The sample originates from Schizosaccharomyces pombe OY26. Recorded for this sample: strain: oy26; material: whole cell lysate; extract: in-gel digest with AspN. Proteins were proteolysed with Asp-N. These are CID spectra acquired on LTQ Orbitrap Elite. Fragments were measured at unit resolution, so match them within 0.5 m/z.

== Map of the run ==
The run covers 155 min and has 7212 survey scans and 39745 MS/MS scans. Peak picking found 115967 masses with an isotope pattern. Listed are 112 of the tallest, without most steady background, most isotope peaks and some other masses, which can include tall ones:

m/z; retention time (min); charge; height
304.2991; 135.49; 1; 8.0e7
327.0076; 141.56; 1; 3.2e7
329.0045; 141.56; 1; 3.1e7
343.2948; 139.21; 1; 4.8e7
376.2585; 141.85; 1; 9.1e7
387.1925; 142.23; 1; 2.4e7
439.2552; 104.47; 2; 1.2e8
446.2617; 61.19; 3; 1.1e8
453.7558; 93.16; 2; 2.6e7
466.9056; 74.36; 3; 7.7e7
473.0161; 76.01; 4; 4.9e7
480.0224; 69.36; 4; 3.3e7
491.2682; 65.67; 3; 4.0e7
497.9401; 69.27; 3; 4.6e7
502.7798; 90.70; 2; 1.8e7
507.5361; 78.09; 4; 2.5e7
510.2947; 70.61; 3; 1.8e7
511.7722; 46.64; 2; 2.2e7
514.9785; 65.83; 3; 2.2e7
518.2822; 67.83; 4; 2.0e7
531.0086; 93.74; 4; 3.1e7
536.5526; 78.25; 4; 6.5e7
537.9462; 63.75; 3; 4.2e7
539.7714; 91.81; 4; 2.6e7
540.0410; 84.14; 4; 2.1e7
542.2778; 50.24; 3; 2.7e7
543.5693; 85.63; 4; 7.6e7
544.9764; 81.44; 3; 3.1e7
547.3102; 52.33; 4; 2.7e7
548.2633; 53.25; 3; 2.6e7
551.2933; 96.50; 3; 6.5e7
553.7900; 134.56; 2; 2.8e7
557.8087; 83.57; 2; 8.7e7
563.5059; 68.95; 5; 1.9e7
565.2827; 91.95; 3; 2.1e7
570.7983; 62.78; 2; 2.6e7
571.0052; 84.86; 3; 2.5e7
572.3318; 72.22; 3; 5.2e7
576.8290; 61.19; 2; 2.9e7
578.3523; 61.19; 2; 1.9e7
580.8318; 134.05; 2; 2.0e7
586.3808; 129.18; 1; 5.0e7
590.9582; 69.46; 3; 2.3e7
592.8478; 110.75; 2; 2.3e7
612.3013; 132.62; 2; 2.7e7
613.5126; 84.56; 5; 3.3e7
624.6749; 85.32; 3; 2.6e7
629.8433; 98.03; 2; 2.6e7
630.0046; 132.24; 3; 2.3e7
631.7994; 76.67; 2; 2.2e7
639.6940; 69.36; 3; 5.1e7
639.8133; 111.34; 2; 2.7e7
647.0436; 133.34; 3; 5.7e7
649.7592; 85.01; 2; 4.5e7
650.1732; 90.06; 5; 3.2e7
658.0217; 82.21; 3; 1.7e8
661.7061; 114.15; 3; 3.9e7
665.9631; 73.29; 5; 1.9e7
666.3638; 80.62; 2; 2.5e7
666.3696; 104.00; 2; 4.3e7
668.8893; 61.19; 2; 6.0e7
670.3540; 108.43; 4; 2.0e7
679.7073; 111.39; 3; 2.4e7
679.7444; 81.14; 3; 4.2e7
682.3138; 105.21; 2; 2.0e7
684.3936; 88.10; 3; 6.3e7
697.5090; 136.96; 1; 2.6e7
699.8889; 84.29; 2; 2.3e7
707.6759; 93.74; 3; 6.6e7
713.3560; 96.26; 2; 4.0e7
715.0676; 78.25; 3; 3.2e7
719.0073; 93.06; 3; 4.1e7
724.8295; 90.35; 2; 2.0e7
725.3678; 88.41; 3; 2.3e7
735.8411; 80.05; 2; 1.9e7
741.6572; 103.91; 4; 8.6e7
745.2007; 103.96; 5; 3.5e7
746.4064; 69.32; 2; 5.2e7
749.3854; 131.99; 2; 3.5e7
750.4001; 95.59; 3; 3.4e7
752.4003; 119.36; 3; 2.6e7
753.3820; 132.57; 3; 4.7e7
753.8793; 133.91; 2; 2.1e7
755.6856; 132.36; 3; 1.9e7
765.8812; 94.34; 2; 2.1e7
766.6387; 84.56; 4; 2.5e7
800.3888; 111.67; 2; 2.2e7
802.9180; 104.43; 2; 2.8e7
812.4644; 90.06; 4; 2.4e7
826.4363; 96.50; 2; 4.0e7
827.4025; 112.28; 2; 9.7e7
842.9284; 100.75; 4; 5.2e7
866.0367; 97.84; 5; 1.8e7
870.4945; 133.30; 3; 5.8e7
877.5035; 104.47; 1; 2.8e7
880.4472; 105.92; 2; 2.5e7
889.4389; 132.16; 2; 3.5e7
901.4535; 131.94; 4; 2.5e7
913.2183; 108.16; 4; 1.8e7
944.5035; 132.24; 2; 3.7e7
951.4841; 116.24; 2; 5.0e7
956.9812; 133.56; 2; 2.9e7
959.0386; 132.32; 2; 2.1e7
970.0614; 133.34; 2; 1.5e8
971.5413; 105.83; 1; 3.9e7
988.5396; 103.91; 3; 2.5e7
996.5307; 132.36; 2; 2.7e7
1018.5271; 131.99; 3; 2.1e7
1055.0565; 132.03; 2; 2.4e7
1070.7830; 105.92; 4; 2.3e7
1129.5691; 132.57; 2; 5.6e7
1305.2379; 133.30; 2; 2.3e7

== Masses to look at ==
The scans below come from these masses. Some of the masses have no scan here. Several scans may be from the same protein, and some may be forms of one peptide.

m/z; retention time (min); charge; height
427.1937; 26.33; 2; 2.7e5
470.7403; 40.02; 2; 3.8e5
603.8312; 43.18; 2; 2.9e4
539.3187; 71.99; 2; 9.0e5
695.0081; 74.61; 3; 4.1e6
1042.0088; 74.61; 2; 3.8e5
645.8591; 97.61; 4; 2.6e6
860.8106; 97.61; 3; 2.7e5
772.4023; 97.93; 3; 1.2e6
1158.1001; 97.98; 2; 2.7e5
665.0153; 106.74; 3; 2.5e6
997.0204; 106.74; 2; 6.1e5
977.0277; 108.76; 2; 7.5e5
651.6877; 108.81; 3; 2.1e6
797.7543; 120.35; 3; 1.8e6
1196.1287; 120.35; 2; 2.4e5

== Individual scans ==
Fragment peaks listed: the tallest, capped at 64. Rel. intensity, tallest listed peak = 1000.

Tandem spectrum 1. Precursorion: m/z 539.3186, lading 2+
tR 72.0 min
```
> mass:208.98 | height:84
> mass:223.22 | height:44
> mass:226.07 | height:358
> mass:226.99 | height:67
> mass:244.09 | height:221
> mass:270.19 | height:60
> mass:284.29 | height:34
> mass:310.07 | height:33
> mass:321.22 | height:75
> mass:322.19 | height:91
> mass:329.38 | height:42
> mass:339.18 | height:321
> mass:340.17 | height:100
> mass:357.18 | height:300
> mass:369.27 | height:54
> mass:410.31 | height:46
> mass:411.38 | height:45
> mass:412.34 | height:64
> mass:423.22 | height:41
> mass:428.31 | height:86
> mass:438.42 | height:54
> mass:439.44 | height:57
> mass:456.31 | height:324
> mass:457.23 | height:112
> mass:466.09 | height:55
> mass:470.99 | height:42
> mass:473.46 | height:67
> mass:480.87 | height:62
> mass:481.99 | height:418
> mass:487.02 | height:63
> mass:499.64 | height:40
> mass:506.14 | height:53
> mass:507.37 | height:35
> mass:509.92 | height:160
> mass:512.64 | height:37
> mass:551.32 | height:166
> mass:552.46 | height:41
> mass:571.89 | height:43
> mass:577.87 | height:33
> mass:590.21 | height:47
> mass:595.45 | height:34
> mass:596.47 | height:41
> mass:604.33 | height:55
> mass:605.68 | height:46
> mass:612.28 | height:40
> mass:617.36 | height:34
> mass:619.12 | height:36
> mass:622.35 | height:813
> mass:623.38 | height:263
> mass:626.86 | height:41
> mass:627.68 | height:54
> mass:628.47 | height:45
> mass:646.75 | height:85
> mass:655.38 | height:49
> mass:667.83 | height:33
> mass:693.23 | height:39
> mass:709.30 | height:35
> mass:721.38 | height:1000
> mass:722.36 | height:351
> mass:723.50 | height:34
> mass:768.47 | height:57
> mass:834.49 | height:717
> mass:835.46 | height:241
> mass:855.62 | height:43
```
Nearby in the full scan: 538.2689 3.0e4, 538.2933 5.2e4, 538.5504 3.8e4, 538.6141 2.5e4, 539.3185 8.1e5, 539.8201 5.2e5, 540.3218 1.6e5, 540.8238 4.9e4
Peak identities: 223.22 is y2 +GF, 310.07 is y3 +S, 423.22 is y4 +L, 551.32 is y5 +K, 622.35 is y6 +A, 721.38 is y7 +V, 834.49 is y8 +L, 481.99 is y9++ +K, 244.09 is b2 +DK, 357.18 is b3 +L, 456.31 is b4 +V, 655.38 is b6 +AK, 768.47 is b7 +L, 855.62 is b8 +S, 604.33 is y6-H2O, 226.07 is b2-H2O, 339.18 is b3-H2O, 428.31 is a4, 457.23 is b4 13C, 552.46 is y5 13C, 623.38 is y6 13C, 722.36 is y7 13C, 835.46 is y8 13C
Rank 1: DKLVAKLSGF (confident)
Protein: Adenylosuccinate lyase (ade8, O60105)

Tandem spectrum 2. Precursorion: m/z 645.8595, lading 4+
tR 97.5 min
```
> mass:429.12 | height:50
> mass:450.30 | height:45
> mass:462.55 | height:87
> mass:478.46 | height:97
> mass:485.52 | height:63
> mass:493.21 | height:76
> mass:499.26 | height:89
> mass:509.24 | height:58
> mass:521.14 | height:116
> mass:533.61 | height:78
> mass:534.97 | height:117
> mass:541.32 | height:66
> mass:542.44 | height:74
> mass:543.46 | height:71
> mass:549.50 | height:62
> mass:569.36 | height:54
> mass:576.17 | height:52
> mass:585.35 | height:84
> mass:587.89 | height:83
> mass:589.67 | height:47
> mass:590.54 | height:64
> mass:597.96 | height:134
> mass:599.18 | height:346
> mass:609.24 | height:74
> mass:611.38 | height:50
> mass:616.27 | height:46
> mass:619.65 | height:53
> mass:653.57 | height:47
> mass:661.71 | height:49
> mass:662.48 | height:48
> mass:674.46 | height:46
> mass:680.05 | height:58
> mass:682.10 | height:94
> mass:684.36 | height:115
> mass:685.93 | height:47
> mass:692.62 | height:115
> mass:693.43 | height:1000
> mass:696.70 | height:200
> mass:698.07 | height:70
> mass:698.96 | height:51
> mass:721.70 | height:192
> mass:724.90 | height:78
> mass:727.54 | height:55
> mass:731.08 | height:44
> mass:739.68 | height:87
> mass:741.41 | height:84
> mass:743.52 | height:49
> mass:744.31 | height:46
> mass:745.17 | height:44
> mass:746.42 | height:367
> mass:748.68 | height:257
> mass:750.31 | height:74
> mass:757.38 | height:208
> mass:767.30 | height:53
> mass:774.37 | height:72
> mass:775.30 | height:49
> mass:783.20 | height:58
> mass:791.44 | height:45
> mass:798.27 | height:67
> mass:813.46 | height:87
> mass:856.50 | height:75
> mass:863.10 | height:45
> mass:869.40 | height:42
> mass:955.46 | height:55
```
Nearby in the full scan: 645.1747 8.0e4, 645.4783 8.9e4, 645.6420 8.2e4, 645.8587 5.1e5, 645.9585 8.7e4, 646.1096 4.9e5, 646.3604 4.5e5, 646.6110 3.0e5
Peak identities: 569.36 is y5, 869.40 is y9, 587.89 is y12++ +ASF, 462.55 is y14+++ +PL, 757.38 is y15++ +Q, 813.46 is y16++ +L, 955.46 is b8, 478.46 is b8++, 534.97 is b9++ +L, 599.18 is b10++ +Q, 739.68 is b13++ +PLA, 741.41 is y7 or b6
Rank 1: DRKIDIDVLQPLASFGATAHKIAT (confident)
Protein: Adenylosuccinate lyase (ade8, O60105)

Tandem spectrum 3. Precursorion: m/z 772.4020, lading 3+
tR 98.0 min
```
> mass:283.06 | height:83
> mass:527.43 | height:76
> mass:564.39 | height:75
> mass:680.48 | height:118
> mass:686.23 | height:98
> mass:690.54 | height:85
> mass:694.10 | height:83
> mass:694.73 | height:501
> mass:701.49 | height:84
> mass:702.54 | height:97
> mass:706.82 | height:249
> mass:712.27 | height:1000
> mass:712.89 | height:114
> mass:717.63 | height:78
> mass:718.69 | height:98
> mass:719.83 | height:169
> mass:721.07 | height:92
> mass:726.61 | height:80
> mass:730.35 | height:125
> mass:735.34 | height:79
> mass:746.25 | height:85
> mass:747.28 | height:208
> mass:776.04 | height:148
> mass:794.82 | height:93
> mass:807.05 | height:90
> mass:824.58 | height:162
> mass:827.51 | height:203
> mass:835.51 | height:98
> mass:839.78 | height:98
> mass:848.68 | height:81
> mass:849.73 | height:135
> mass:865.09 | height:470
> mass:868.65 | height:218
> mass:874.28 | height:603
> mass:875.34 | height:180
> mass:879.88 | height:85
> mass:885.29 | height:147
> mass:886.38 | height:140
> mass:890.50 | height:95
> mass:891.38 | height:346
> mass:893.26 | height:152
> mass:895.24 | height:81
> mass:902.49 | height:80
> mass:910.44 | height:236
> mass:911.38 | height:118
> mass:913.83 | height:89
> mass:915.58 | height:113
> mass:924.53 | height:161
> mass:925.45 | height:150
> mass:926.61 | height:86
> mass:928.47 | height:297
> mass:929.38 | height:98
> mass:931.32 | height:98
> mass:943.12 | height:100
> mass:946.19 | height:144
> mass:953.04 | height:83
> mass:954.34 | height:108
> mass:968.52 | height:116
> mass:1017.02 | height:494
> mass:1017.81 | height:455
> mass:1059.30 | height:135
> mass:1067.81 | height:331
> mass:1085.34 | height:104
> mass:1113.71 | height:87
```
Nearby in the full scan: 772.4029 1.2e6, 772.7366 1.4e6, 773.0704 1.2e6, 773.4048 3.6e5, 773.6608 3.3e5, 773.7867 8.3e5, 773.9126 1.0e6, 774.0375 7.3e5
Peak identities: 283.06 is y2 +TY, 928.47 is y8, 895.24 is y16++, 527.43 is b5, 694.73 is b13++, 776.04 is b14++ +Y, 824.58 is b15++ +P, 874.28 is b16++ +V, 924.53 is b17++ +T, 953.04 is b18++ +G, 1017.02 is b19++ +Q, 1067.81 is b20++ +T, 712.27 is b20+++, 910.44 is y8-H2O, 865.09 is b16-H2O++, 911.38 is y8-H2O 13C, 929.38 is y8 13C
Rank 1: DKLVAKLSGFDNVYPVTGQTY (confident)
Protein: Adenylosuccinate lyase (ade8, O60105)

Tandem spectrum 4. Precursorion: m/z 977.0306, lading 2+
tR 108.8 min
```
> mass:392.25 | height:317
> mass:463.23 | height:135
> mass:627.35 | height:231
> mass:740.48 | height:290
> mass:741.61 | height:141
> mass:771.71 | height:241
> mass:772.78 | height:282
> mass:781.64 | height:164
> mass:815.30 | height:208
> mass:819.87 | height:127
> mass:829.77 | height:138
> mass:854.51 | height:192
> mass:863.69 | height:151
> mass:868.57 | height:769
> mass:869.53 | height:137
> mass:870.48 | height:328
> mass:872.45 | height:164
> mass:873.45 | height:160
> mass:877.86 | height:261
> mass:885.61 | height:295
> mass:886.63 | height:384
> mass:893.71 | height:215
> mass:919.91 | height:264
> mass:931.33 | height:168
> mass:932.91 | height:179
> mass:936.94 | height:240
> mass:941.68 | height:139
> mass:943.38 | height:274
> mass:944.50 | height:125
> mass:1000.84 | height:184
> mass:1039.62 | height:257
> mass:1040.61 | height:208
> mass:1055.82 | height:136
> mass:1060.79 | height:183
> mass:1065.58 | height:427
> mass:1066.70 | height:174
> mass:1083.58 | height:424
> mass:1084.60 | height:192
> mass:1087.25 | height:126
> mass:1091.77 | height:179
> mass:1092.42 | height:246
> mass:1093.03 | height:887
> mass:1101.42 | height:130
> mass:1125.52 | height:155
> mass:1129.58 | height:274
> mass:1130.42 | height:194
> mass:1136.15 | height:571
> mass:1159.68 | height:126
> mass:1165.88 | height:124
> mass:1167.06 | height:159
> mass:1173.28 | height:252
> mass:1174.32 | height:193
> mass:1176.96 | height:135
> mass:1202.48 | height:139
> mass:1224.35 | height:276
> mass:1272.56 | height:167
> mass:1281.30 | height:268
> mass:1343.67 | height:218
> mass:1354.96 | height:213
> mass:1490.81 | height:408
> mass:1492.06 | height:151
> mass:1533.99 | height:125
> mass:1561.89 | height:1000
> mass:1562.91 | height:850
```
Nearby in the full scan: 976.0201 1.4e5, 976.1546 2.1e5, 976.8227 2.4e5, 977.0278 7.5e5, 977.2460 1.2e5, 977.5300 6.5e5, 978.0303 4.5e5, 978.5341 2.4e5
Peak identities: 392.25 is y3 +PIY, 463.23 is y4 +A, 870.48 is y7 +PYF, 627.35 is b5, 740.48 is b6 +I, 868.57 is b7 +K, 1083.58 is b9 +NT, 1343.67 is b11 +PY, 1490.81 is b12 +F, 1561.89 is b13 +A, 781.64 is b13++, 886.63 is b15++ +PI, 1065.58 is b9-H2O, 741.61 is b6 13C, 869.53 is b7 13C, 1066.70 is b9-H2O 13C, 1084.60 is b9 13C, 1562.91 is b13 13C
Rank 1: DLIERIKNTPYFAPIY (confident)
Protein: Adenylosuccinate lyase (ade8, O60105)

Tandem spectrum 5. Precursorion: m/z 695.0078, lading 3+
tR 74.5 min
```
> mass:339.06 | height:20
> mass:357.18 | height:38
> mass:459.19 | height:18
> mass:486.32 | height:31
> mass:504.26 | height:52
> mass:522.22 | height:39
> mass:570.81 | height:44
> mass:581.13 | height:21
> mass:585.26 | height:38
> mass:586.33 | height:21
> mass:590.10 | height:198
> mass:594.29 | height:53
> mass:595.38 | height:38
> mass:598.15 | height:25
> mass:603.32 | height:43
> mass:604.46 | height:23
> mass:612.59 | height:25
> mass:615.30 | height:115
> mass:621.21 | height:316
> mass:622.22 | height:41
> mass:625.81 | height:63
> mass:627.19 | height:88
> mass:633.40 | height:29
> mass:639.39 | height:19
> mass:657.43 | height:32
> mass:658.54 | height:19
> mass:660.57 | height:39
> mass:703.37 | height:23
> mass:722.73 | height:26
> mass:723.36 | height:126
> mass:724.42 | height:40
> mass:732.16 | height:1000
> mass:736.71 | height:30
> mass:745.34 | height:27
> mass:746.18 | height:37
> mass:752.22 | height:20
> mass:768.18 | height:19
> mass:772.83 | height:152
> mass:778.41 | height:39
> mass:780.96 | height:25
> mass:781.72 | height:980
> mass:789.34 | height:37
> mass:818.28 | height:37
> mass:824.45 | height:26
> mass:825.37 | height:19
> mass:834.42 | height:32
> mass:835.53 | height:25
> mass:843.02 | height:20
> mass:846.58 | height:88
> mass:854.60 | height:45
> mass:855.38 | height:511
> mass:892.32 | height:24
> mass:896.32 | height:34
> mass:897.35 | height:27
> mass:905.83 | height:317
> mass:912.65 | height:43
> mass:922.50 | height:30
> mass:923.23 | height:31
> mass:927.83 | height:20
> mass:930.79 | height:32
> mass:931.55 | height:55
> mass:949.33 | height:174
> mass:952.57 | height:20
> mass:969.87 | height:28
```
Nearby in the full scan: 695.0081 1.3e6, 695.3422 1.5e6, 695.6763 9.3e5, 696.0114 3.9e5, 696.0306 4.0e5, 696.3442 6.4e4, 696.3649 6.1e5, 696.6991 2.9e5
Peak identities: 594.29 is y5, 723.36 is y6 +E, 824.45 is y7 +T, 590.10 is y10++ +PEQ, 703.37 is y12++ +RA, 732.16 is y13++ +G, 781.72 is y14++ +V, 855.38 is y15++ +F, 905.83 is y16++ +T, 949.33 is y17++ +S, 522.22 is b5, 621.21 is b6 +V, 834.42 is b8 +GR, 745.34 is b14++, 627.19 is y17-H2O+++, 357.18 is b4-H2O, 603.32 is b6-H2O, 772.83 is y14-NH3++ or y14-H2O++, 622.22 is b6 13C, 724.42 is y6 13C
Rank 1: DASTFVGRAPEQTESFVNK (confident)
Protein: Adenylosuccinate lyase (ade8, O60105)

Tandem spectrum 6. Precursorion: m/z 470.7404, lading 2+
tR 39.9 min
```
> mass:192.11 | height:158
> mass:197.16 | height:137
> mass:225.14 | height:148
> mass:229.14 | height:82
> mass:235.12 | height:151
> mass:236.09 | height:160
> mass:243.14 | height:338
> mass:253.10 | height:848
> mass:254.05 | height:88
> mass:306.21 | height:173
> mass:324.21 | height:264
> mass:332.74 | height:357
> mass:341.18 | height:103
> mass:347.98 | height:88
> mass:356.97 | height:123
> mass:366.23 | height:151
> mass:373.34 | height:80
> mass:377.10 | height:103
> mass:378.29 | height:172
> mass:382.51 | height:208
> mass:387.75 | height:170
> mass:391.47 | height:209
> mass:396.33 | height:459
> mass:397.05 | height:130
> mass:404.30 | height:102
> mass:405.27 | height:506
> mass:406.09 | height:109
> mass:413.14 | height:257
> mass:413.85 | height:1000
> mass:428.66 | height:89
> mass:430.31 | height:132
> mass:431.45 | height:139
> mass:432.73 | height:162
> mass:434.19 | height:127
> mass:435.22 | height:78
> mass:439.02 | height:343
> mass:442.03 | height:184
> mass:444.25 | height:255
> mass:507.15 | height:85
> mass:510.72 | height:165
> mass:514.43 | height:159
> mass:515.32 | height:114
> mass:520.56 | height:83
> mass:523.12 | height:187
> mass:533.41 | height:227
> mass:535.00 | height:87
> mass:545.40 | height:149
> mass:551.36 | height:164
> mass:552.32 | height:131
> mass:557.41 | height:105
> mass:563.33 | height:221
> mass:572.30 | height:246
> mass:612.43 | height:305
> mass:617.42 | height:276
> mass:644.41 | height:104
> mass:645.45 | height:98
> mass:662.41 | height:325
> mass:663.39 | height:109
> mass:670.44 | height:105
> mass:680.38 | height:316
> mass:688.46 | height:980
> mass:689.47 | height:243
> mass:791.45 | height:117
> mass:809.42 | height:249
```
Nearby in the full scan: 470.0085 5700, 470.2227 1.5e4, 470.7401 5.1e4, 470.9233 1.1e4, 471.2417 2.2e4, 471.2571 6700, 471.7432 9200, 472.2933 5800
Peak identities: 617.42 is y5, 688.46 is y6 +A, 253.10 is b2 +DH, 324.21 is b3 +A, 551.36 is b5 +KV, 680.38 is b6 +E, 809.42 is b7 +E, 405.27 is b7++, 243.14 is y2-H2O, 670.44 is y6-H2O, 235.12 is b2-H2O, 306.21 is b3-H2O, 662.41 is b6-H2O, 791.45 is b7-H2O, 225.14 is a2, 689.47 is y6 13C
Rank 1: DHAKVEEL (confident)
Protein: Adenylosuccinate lyase (ade8, O60105)

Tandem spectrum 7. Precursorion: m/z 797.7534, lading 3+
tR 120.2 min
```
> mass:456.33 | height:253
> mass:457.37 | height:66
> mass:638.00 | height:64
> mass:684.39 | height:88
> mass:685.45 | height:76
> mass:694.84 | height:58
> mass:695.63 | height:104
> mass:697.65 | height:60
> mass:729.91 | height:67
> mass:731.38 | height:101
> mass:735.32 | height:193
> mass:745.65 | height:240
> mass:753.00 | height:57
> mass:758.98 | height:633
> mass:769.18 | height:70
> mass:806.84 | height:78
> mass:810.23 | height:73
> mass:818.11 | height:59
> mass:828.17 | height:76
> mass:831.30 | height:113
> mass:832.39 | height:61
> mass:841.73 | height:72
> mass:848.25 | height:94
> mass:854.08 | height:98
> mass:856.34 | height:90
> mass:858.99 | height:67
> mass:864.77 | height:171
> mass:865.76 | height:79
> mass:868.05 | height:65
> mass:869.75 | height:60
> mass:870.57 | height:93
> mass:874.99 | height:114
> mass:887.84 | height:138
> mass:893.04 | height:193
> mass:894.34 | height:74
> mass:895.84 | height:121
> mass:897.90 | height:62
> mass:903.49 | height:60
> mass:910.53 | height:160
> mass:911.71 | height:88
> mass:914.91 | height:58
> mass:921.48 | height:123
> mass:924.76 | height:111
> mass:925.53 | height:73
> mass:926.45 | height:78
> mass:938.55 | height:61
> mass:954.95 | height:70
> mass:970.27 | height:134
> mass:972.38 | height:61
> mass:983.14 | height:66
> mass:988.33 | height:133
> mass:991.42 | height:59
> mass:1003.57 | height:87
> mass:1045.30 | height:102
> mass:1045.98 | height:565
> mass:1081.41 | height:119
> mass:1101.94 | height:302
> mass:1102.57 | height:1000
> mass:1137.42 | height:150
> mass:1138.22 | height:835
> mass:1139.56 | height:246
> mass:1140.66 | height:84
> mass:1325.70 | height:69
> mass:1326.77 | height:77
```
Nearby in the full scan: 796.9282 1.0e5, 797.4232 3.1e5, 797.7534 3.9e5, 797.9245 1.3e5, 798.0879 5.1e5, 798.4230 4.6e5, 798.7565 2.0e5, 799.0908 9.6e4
Peak identities: 1003.57 is y9, 854.08 is y15++, 694.84 is b13++, 745.65 is b14++ +T, 938.55 is b17++ +EEK, 988.33 is b18++ +V, 1101.94 is b20++ +DL, 735.32 is b20+++, 1137.42 is b21++ +A, 758.98 is b21+++, 1045.98 is y19++ or b19++
Rank 1: DVSQALAPFKSMITEEKVDLAV (confident)
Protein: Adenylosuccinate lyase (ade8, O60105)

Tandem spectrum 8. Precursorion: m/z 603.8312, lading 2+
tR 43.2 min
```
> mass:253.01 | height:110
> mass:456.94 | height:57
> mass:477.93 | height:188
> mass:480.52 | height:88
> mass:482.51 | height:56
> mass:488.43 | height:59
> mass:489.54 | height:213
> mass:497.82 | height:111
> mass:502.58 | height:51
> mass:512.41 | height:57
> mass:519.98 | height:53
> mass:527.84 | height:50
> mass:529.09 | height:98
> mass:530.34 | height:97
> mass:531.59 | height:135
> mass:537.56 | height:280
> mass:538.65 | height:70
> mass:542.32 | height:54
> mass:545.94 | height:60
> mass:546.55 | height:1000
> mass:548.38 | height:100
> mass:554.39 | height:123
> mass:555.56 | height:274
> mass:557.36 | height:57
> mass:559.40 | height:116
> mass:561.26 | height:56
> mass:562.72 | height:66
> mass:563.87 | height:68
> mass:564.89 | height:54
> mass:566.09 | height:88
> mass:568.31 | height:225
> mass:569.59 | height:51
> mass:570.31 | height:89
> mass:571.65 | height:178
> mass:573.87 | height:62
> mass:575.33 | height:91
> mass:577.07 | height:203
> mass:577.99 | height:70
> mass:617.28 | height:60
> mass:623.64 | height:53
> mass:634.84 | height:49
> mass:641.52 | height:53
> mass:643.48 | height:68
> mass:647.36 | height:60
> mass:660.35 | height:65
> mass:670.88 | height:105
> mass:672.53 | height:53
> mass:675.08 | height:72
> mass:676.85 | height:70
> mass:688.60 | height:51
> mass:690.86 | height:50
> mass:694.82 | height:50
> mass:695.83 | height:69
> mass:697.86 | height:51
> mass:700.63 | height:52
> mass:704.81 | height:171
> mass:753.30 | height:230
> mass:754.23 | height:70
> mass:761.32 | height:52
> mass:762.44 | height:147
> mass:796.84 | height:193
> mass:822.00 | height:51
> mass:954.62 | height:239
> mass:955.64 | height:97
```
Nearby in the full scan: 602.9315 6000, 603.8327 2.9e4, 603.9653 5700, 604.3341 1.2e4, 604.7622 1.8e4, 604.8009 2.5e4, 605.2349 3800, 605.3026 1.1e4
Peak identities: none made
Rank 1: unidentified

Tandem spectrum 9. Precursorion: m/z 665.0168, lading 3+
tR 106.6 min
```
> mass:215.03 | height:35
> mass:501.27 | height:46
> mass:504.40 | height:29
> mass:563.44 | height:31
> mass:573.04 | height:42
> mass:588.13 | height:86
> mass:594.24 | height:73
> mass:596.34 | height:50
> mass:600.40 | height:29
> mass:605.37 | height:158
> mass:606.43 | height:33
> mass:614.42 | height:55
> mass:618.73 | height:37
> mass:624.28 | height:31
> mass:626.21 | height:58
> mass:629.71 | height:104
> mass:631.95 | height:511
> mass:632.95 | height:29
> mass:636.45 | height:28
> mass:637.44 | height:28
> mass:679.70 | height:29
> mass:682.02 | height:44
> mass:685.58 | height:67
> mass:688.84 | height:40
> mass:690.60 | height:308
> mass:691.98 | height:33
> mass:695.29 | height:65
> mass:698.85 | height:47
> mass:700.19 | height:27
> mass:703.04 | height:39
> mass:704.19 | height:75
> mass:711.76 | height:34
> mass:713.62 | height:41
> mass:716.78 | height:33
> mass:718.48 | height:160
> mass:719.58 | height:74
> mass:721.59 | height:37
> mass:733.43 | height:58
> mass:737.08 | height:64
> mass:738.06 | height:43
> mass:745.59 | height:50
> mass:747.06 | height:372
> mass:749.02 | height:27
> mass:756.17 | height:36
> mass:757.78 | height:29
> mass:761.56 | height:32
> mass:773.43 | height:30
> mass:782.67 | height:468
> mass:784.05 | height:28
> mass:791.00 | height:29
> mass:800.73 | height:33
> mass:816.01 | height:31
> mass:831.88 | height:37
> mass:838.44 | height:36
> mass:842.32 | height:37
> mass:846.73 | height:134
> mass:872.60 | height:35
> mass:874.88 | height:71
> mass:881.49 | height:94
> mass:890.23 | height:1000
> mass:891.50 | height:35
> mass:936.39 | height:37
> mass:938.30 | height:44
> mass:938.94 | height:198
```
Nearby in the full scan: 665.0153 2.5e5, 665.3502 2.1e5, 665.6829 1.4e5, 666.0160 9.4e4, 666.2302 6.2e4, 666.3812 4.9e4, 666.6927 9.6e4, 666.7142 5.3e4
Peak identities: 504.40 is y4, 605.37 is y5 +T, 718.48 is y6 +I, 690.60 is y12++, 747.06 is y13++ +L, 782.67 is y14++ +A, 846.73 is y15++ +Q, 890.23 is y16++ +S, 501.27 is b5, 614.42 is b6 +L, 938.94 is b17++, 596.34 is b6-H2O, 629.71 is b12-H2O++ or b12-NH3++, 719.58 is y6 13C
Rank 1: DVSQALAPFKSMITEEKV (confident)
Protein: Adenylosuccinate lyase (ade8, O60105)

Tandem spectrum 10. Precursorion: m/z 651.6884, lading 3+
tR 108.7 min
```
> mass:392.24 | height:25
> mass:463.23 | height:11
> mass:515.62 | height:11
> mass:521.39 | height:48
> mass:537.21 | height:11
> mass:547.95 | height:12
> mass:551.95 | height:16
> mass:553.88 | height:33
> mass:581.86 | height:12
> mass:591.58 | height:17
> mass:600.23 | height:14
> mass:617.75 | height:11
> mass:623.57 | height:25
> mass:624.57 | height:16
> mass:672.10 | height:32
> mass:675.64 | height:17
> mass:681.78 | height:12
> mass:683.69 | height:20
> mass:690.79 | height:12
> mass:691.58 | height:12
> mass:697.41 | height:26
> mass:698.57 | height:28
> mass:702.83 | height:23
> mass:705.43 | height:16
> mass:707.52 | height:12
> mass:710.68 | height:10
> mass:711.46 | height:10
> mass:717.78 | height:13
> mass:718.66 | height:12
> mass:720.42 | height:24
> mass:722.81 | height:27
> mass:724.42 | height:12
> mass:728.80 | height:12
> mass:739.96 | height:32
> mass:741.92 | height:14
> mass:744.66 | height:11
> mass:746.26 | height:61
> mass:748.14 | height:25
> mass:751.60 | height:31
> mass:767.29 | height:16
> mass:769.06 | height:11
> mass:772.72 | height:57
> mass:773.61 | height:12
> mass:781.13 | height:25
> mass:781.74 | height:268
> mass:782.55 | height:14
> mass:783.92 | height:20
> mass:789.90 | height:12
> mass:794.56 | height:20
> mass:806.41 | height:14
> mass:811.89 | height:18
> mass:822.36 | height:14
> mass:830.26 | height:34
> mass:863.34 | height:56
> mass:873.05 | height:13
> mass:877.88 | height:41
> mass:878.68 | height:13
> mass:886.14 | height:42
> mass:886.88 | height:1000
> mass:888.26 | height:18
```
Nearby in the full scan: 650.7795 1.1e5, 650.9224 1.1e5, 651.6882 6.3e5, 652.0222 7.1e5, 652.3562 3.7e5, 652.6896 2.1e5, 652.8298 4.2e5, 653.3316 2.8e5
Same neutral mass as scan 4, at another charge and at about the same time. The peaks in common include scan 4's b13++, b15++ and y3.
Peak identities: 392.24 is y3 +PIY, 781.74 is b13++, 886.88 is b15++ +PI
Rank 1: DLIERIKNTPYFAPIY (fairly confident)
Protein: Adenylosuccinate lyase (ade8, O60105)

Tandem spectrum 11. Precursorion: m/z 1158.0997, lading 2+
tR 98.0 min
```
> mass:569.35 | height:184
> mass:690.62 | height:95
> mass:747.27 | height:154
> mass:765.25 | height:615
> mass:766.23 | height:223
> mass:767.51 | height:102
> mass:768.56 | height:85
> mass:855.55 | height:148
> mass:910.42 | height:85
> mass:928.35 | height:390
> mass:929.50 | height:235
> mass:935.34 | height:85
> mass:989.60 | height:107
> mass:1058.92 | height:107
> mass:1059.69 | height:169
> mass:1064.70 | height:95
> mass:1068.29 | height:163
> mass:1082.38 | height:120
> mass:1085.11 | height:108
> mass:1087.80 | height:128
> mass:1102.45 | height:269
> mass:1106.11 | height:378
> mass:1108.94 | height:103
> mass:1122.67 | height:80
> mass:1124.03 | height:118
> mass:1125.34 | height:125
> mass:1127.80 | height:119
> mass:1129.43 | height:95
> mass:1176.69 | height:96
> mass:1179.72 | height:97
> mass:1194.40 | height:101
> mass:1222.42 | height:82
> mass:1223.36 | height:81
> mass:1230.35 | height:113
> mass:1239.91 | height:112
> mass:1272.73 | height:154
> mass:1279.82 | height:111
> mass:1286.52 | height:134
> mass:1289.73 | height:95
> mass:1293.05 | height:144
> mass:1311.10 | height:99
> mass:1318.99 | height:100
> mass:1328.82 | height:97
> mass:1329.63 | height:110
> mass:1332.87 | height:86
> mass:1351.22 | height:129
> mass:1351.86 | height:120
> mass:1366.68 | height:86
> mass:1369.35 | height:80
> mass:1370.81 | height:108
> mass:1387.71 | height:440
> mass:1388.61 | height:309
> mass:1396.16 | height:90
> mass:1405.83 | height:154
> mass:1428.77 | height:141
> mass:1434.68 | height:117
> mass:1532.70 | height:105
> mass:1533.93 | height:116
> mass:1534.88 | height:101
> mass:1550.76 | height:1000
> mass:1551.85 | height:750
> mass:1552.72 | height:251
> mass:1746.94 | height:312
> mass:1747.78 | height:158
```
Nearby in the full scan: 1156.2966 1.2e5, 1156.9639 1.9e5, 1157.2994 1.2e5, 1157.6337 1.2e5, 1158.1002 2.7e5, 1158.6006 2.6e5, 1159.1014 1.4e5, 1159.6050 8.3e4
Peak identities: 569.35 is y5, 765.25 is y7 +PV, 928.35 is y8 +Y, 855.55 is b8, 1059.69 is b10 +GF, 1387.71 is b13 +DNV, 1550.76 is b14 +Y, 1746.94 is b16 +PV, 747.27 is y7-H2O, 910.42 is y8-H2O, 1532.70 is b14-H2O, 766.23 is y7 13C, 929.50 is y8 13C, 1388.61 is b13 13C, 1551.85 is b14 13C, 1747.78 is b16 13C
Rank 1: DKLVAKLSGFDNVYPVTGQTY (fairly confident)
Protein: Adenylosuccinate lyase (ade8, O60105)

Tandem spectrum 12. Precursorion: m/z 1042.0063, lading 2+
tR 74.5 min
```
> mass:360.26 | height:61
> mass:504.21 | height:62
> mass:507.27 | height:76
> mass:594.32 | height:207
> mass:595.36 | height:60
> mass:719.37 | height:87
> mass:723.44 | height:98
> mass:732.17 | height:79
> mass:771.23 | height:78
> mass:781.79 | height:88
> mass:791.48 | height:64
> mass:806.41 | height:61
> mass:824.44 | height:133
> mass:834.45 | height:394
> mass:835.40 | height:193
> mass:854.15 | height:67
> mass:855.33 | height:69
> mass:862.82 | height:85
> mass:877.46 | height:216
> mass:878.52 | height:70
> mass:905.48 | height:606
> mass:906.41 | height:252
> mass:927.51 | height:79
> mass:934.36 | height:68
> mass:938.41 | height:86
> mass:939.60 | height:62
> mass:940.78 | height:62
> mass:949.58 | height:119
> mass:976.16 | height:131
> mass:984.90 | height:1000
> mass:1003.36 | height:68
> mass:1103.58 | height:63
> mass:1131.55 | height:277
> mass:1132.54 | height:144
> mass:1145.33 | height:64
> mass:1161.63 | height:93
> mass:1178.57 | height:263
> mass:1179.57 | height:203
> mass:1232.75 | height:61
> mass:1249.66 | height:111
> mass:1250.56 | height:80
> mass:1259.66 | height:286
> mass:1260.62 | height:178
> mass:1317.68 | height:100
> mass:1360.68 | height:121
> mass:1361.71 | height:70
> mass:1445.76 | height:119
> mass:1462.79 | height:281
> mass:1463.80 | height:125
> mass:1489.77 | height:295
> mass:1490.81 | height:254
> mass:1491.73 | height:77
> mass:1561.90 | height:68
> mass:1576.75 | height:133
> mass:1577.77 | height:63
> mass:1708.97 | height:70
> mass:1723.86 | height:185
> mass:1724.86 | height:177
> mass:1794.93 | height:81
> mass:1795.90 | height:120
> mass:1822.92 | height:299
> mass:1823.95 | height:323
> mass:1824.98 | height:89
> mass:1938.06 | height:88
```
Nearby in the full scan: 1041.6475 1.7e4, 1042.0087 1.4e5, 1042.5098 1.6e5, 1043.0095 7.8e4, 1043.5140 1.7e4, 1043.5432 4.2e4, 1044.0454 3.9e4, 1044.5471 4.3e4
The same neutral mass as scan 5, in a different charge state and at about the same time. Recurring here: scan 5's b8, y5, y6, y7 and y13++.
Peak identities: 360.26 is y3 +VNK, 507.27 is y4 +F, 594.32 is y5 +S, 723.44 is y6 +E, 824.44 is y7 +T, 1178.57 is y10 +PEQ, 1249.66 is y11 +A, 1462.79 is y13 +GR, 732.17 is y13++, 1561.90 is y14 +V, 1708.97 is y15 +F, 984.90 is y18++ +AST, 834.45 is b8, 905.48 is b9 +A, 1131.55 is b11 +PE, 1259.66 is b12 +Q, 1360.68 is b13 +T, 1489.77 is b14 +E, 1576.75 is b15 +S, 1723.86 is b16 +F, 1822.92 is b17 +V, 934.36 is y8-H2O, 1161.63 is y10-NH3, 1232.75 is y11-NH3, 1445.76 is y13-NH3, 504.21 is b5-H2O, 877.46 is a9, 1103.58 is a11, 1794.93 is a17, 595.36 is y5 13C, 835.40 is b8 13C, 906.41 is b9 13C, 1132.54 is b11 13C, 1179.57 is y10 13C, 1250.56 is y11 13C, 1260.62 is b12 13C, 1361.71 is b13 13C, 1463.80 is y13 13C, 1490.81 is b14 13C, 1577.77 is b15 13C, 1724.86 is b16 13C, 1823.95 is b17 13C
Rank 1: DASTFVGRAPEQTESFVNK (confident)
Protein: Adenylosuccinate lyase (ade8, O60105)

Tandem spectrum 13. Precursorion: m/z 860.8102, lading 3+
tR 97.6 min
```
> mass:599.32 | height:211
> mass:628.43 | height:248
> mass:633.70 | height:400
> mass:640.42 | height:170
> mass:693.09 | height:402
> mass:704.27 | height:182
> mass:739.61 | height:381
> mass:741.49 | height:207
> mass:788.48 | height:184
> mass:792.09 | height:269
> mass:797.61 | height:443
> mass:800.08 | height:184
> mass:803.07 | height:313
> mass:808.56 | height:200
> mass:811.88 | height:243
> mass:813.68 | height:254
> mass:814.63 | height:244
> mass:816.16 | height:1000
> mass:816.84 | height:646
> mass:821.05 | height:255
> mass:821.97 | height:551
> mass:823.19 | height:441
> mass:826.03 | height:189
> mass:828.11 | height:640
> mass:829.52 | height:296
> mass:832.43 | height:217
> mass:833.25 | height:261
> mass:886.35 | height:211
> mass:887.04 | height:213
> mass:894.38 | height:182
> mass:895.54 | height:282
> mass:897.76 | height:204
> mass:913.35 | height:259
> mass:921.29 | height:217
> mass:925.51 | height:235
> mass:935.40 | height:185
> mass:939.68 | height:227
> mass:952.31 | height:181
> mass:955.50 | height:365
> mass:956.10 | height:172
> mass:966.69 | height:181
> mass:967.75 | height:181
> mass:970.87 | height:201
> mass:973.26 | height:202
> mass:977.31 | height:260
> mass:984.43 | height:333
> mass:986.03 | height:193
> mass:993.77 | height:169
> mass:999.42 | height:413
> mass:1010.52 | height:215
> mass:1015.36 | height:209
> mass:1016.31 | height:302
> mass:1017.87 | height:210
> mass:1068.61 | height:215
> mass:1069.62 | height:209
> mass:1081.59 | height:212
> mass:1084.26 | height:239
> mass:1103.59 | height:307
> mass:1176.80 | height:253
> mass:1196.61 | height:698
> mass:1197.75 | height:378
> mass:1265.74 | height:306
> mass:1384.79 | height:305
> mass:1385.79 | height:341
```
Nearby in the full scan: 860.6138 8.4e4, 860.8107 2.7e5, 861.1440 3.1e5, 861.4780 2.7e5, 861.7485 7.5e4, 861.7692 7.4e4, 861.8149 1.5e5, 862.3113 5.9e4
The same neutral mass as scan 2, at another charge and at about the same time. Recurring here: that scan's b8, b13++ and y16++.
Peak identities: 640.42 is y6, 1103.59 is y11, 1384.79 is y14 +PLA, 693.09 is y14++, 813.68 is y16++ +LQ, 977.31 is y19++ +IDV, 628.43 is b5, 955.50 is b8 +IDV, 1068.61 is b9 +L, 1196.61 is b10 +Q, 739.61 is b13++ +PLA, 797.61 is b22+++, 741.49 is y7 or b6, 1197.75 is b10 13C
Rank 1: DRKIDIDVLQPLASFGATAHKIAT (fairly confident)
Protein: Adenylosuccinate lyase (ade8, O60105)

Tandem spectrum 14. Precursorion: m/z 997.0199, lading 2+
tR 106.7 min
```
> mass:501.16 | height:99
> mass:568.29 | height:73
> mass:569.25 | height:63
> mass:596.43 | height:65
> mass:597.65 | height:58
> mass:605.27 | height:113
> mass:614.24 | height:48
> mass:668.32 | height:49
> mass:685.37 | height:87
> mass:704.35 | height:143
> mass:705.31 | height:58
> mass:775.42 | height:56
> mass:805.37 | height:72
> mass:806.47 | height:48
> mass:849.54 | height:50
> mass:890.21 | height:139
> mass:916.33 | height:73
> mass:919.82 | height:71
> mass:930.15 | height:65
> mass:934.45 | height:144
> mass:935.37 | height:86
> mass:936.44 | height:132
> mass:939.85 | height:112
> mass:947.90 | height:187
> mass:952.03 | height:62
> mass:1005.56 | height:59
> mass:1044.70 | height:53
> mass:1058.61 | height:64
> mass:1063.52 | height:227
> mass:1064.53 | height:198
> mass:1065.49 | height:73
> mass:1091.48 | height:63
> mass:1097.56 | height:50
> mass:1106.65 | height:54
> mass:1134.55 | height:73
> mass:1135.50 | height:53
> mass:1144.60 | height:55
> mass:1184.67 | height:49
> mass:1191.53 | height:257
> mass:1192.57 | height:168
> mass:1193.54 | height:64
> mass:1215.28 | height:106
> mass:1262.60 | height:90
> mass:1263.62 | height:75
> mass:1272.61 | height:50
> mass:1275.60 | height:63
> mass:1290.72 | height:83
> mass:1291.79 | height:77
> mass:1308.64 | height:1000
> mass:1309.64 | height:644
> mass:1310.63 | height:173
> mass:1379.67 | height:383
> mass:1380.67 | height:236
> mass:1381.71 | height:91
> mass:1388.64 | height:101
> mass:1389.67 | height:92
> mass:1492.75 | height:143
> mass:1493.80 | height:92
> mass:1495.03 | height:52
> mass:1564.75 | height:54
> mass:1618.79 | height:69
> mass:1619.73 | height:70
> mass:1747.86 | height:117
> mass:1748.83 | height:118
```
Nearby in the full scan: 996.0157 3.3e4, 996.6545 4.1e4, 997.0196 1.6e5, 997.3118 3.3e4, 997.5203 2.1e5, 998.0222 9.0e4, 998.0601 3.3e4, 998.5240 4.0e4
The same neutral mass as scan 9, in a different charge state and at about the same time. Recurring here: scan 9's b5, b6, y5 and y16++.
Peak identities: 605.27 is y5, 849.54 is y7 +MI, 936.44 is y8 +S, 1064.53 is y9 +K, 1308.64 is y11 +PF, 1379.67 is y12 +A, 1492.75 is y13 +L, 890.21 is y16++ +SQA, 501.16 is b5, 614.24 is b6 +L, 685.37 is b7 +A, 1144.60 is b11, 1275.60 is b12 +M, 1388.64 is b13 +I, 1618.79 is b15 +TE, 1747.86 is b16 +E, 1290.72 is y11-H2O, 668.32 is b7-NH3, 1065.49 is y9 13C, 1291.79 is y11-H2O 13C, 1309.64 is y11 13C, 1380.67 is y12 13C, 1389.67 is b13 13C, 1493.80 is y13 13C, 1619.73 is b15 13C, 1748.83 is b16 13C
Rank 1: DVSQALAPFKSMITEEKV (confident)
Protein: Adenylosuccinate lyase (ade8, O60105)

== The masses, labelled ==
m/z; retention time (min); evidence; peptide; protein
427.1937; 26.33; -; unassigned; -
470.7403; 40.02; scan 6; DHAKVEEL; ade8
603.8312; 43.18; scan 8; unassigned; -
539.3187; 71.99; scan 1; DKLVAKLSGF; ade8
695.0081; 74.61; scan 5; DASTFVGRAPEQTESFVNK; ade8
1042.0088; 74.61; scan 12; DASTFVGRAPEQTESFVNK; ade8
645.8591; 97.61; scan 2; DRKIDIDVLQPLASFGATAHKIAT; ade8
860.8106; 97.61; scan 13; DRKIDIDVLQPLASFGATAHKIAT; ade8
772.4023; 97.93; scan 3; DKLVAKLSGFDNVYPVTGQTY; ade8
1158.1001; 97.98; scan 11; DKLVAKLSGFDNVYPVTGQTY; ade8
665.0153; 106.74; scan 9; DVSQALAPFKSMITEEKV; ade8
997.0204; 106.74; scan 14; DVSQALAPFKSMITEEKV; ade8
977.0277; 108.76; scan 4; DLIERIKNTPYFAPIY; ade8
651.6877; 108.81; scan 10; DLIERIKNTPYFAPIY; ade8
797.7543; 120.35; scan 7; DVSQALAPFKSMITEEKVDLAV; ade8
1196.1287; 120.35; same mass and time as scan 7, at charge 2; DVSQALAPFKSMITEEKVDLAV; ade8

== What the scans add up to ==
- Scans 1, 2, 3, 4, 5, 6, 7, 9, 10, 11, 12, 13 and 14: 8 peptides of Adenylosuccinate lyase (ade8, O60105). These scans cover residues 212-264, 419-434 and 442-482 of its 482 residues.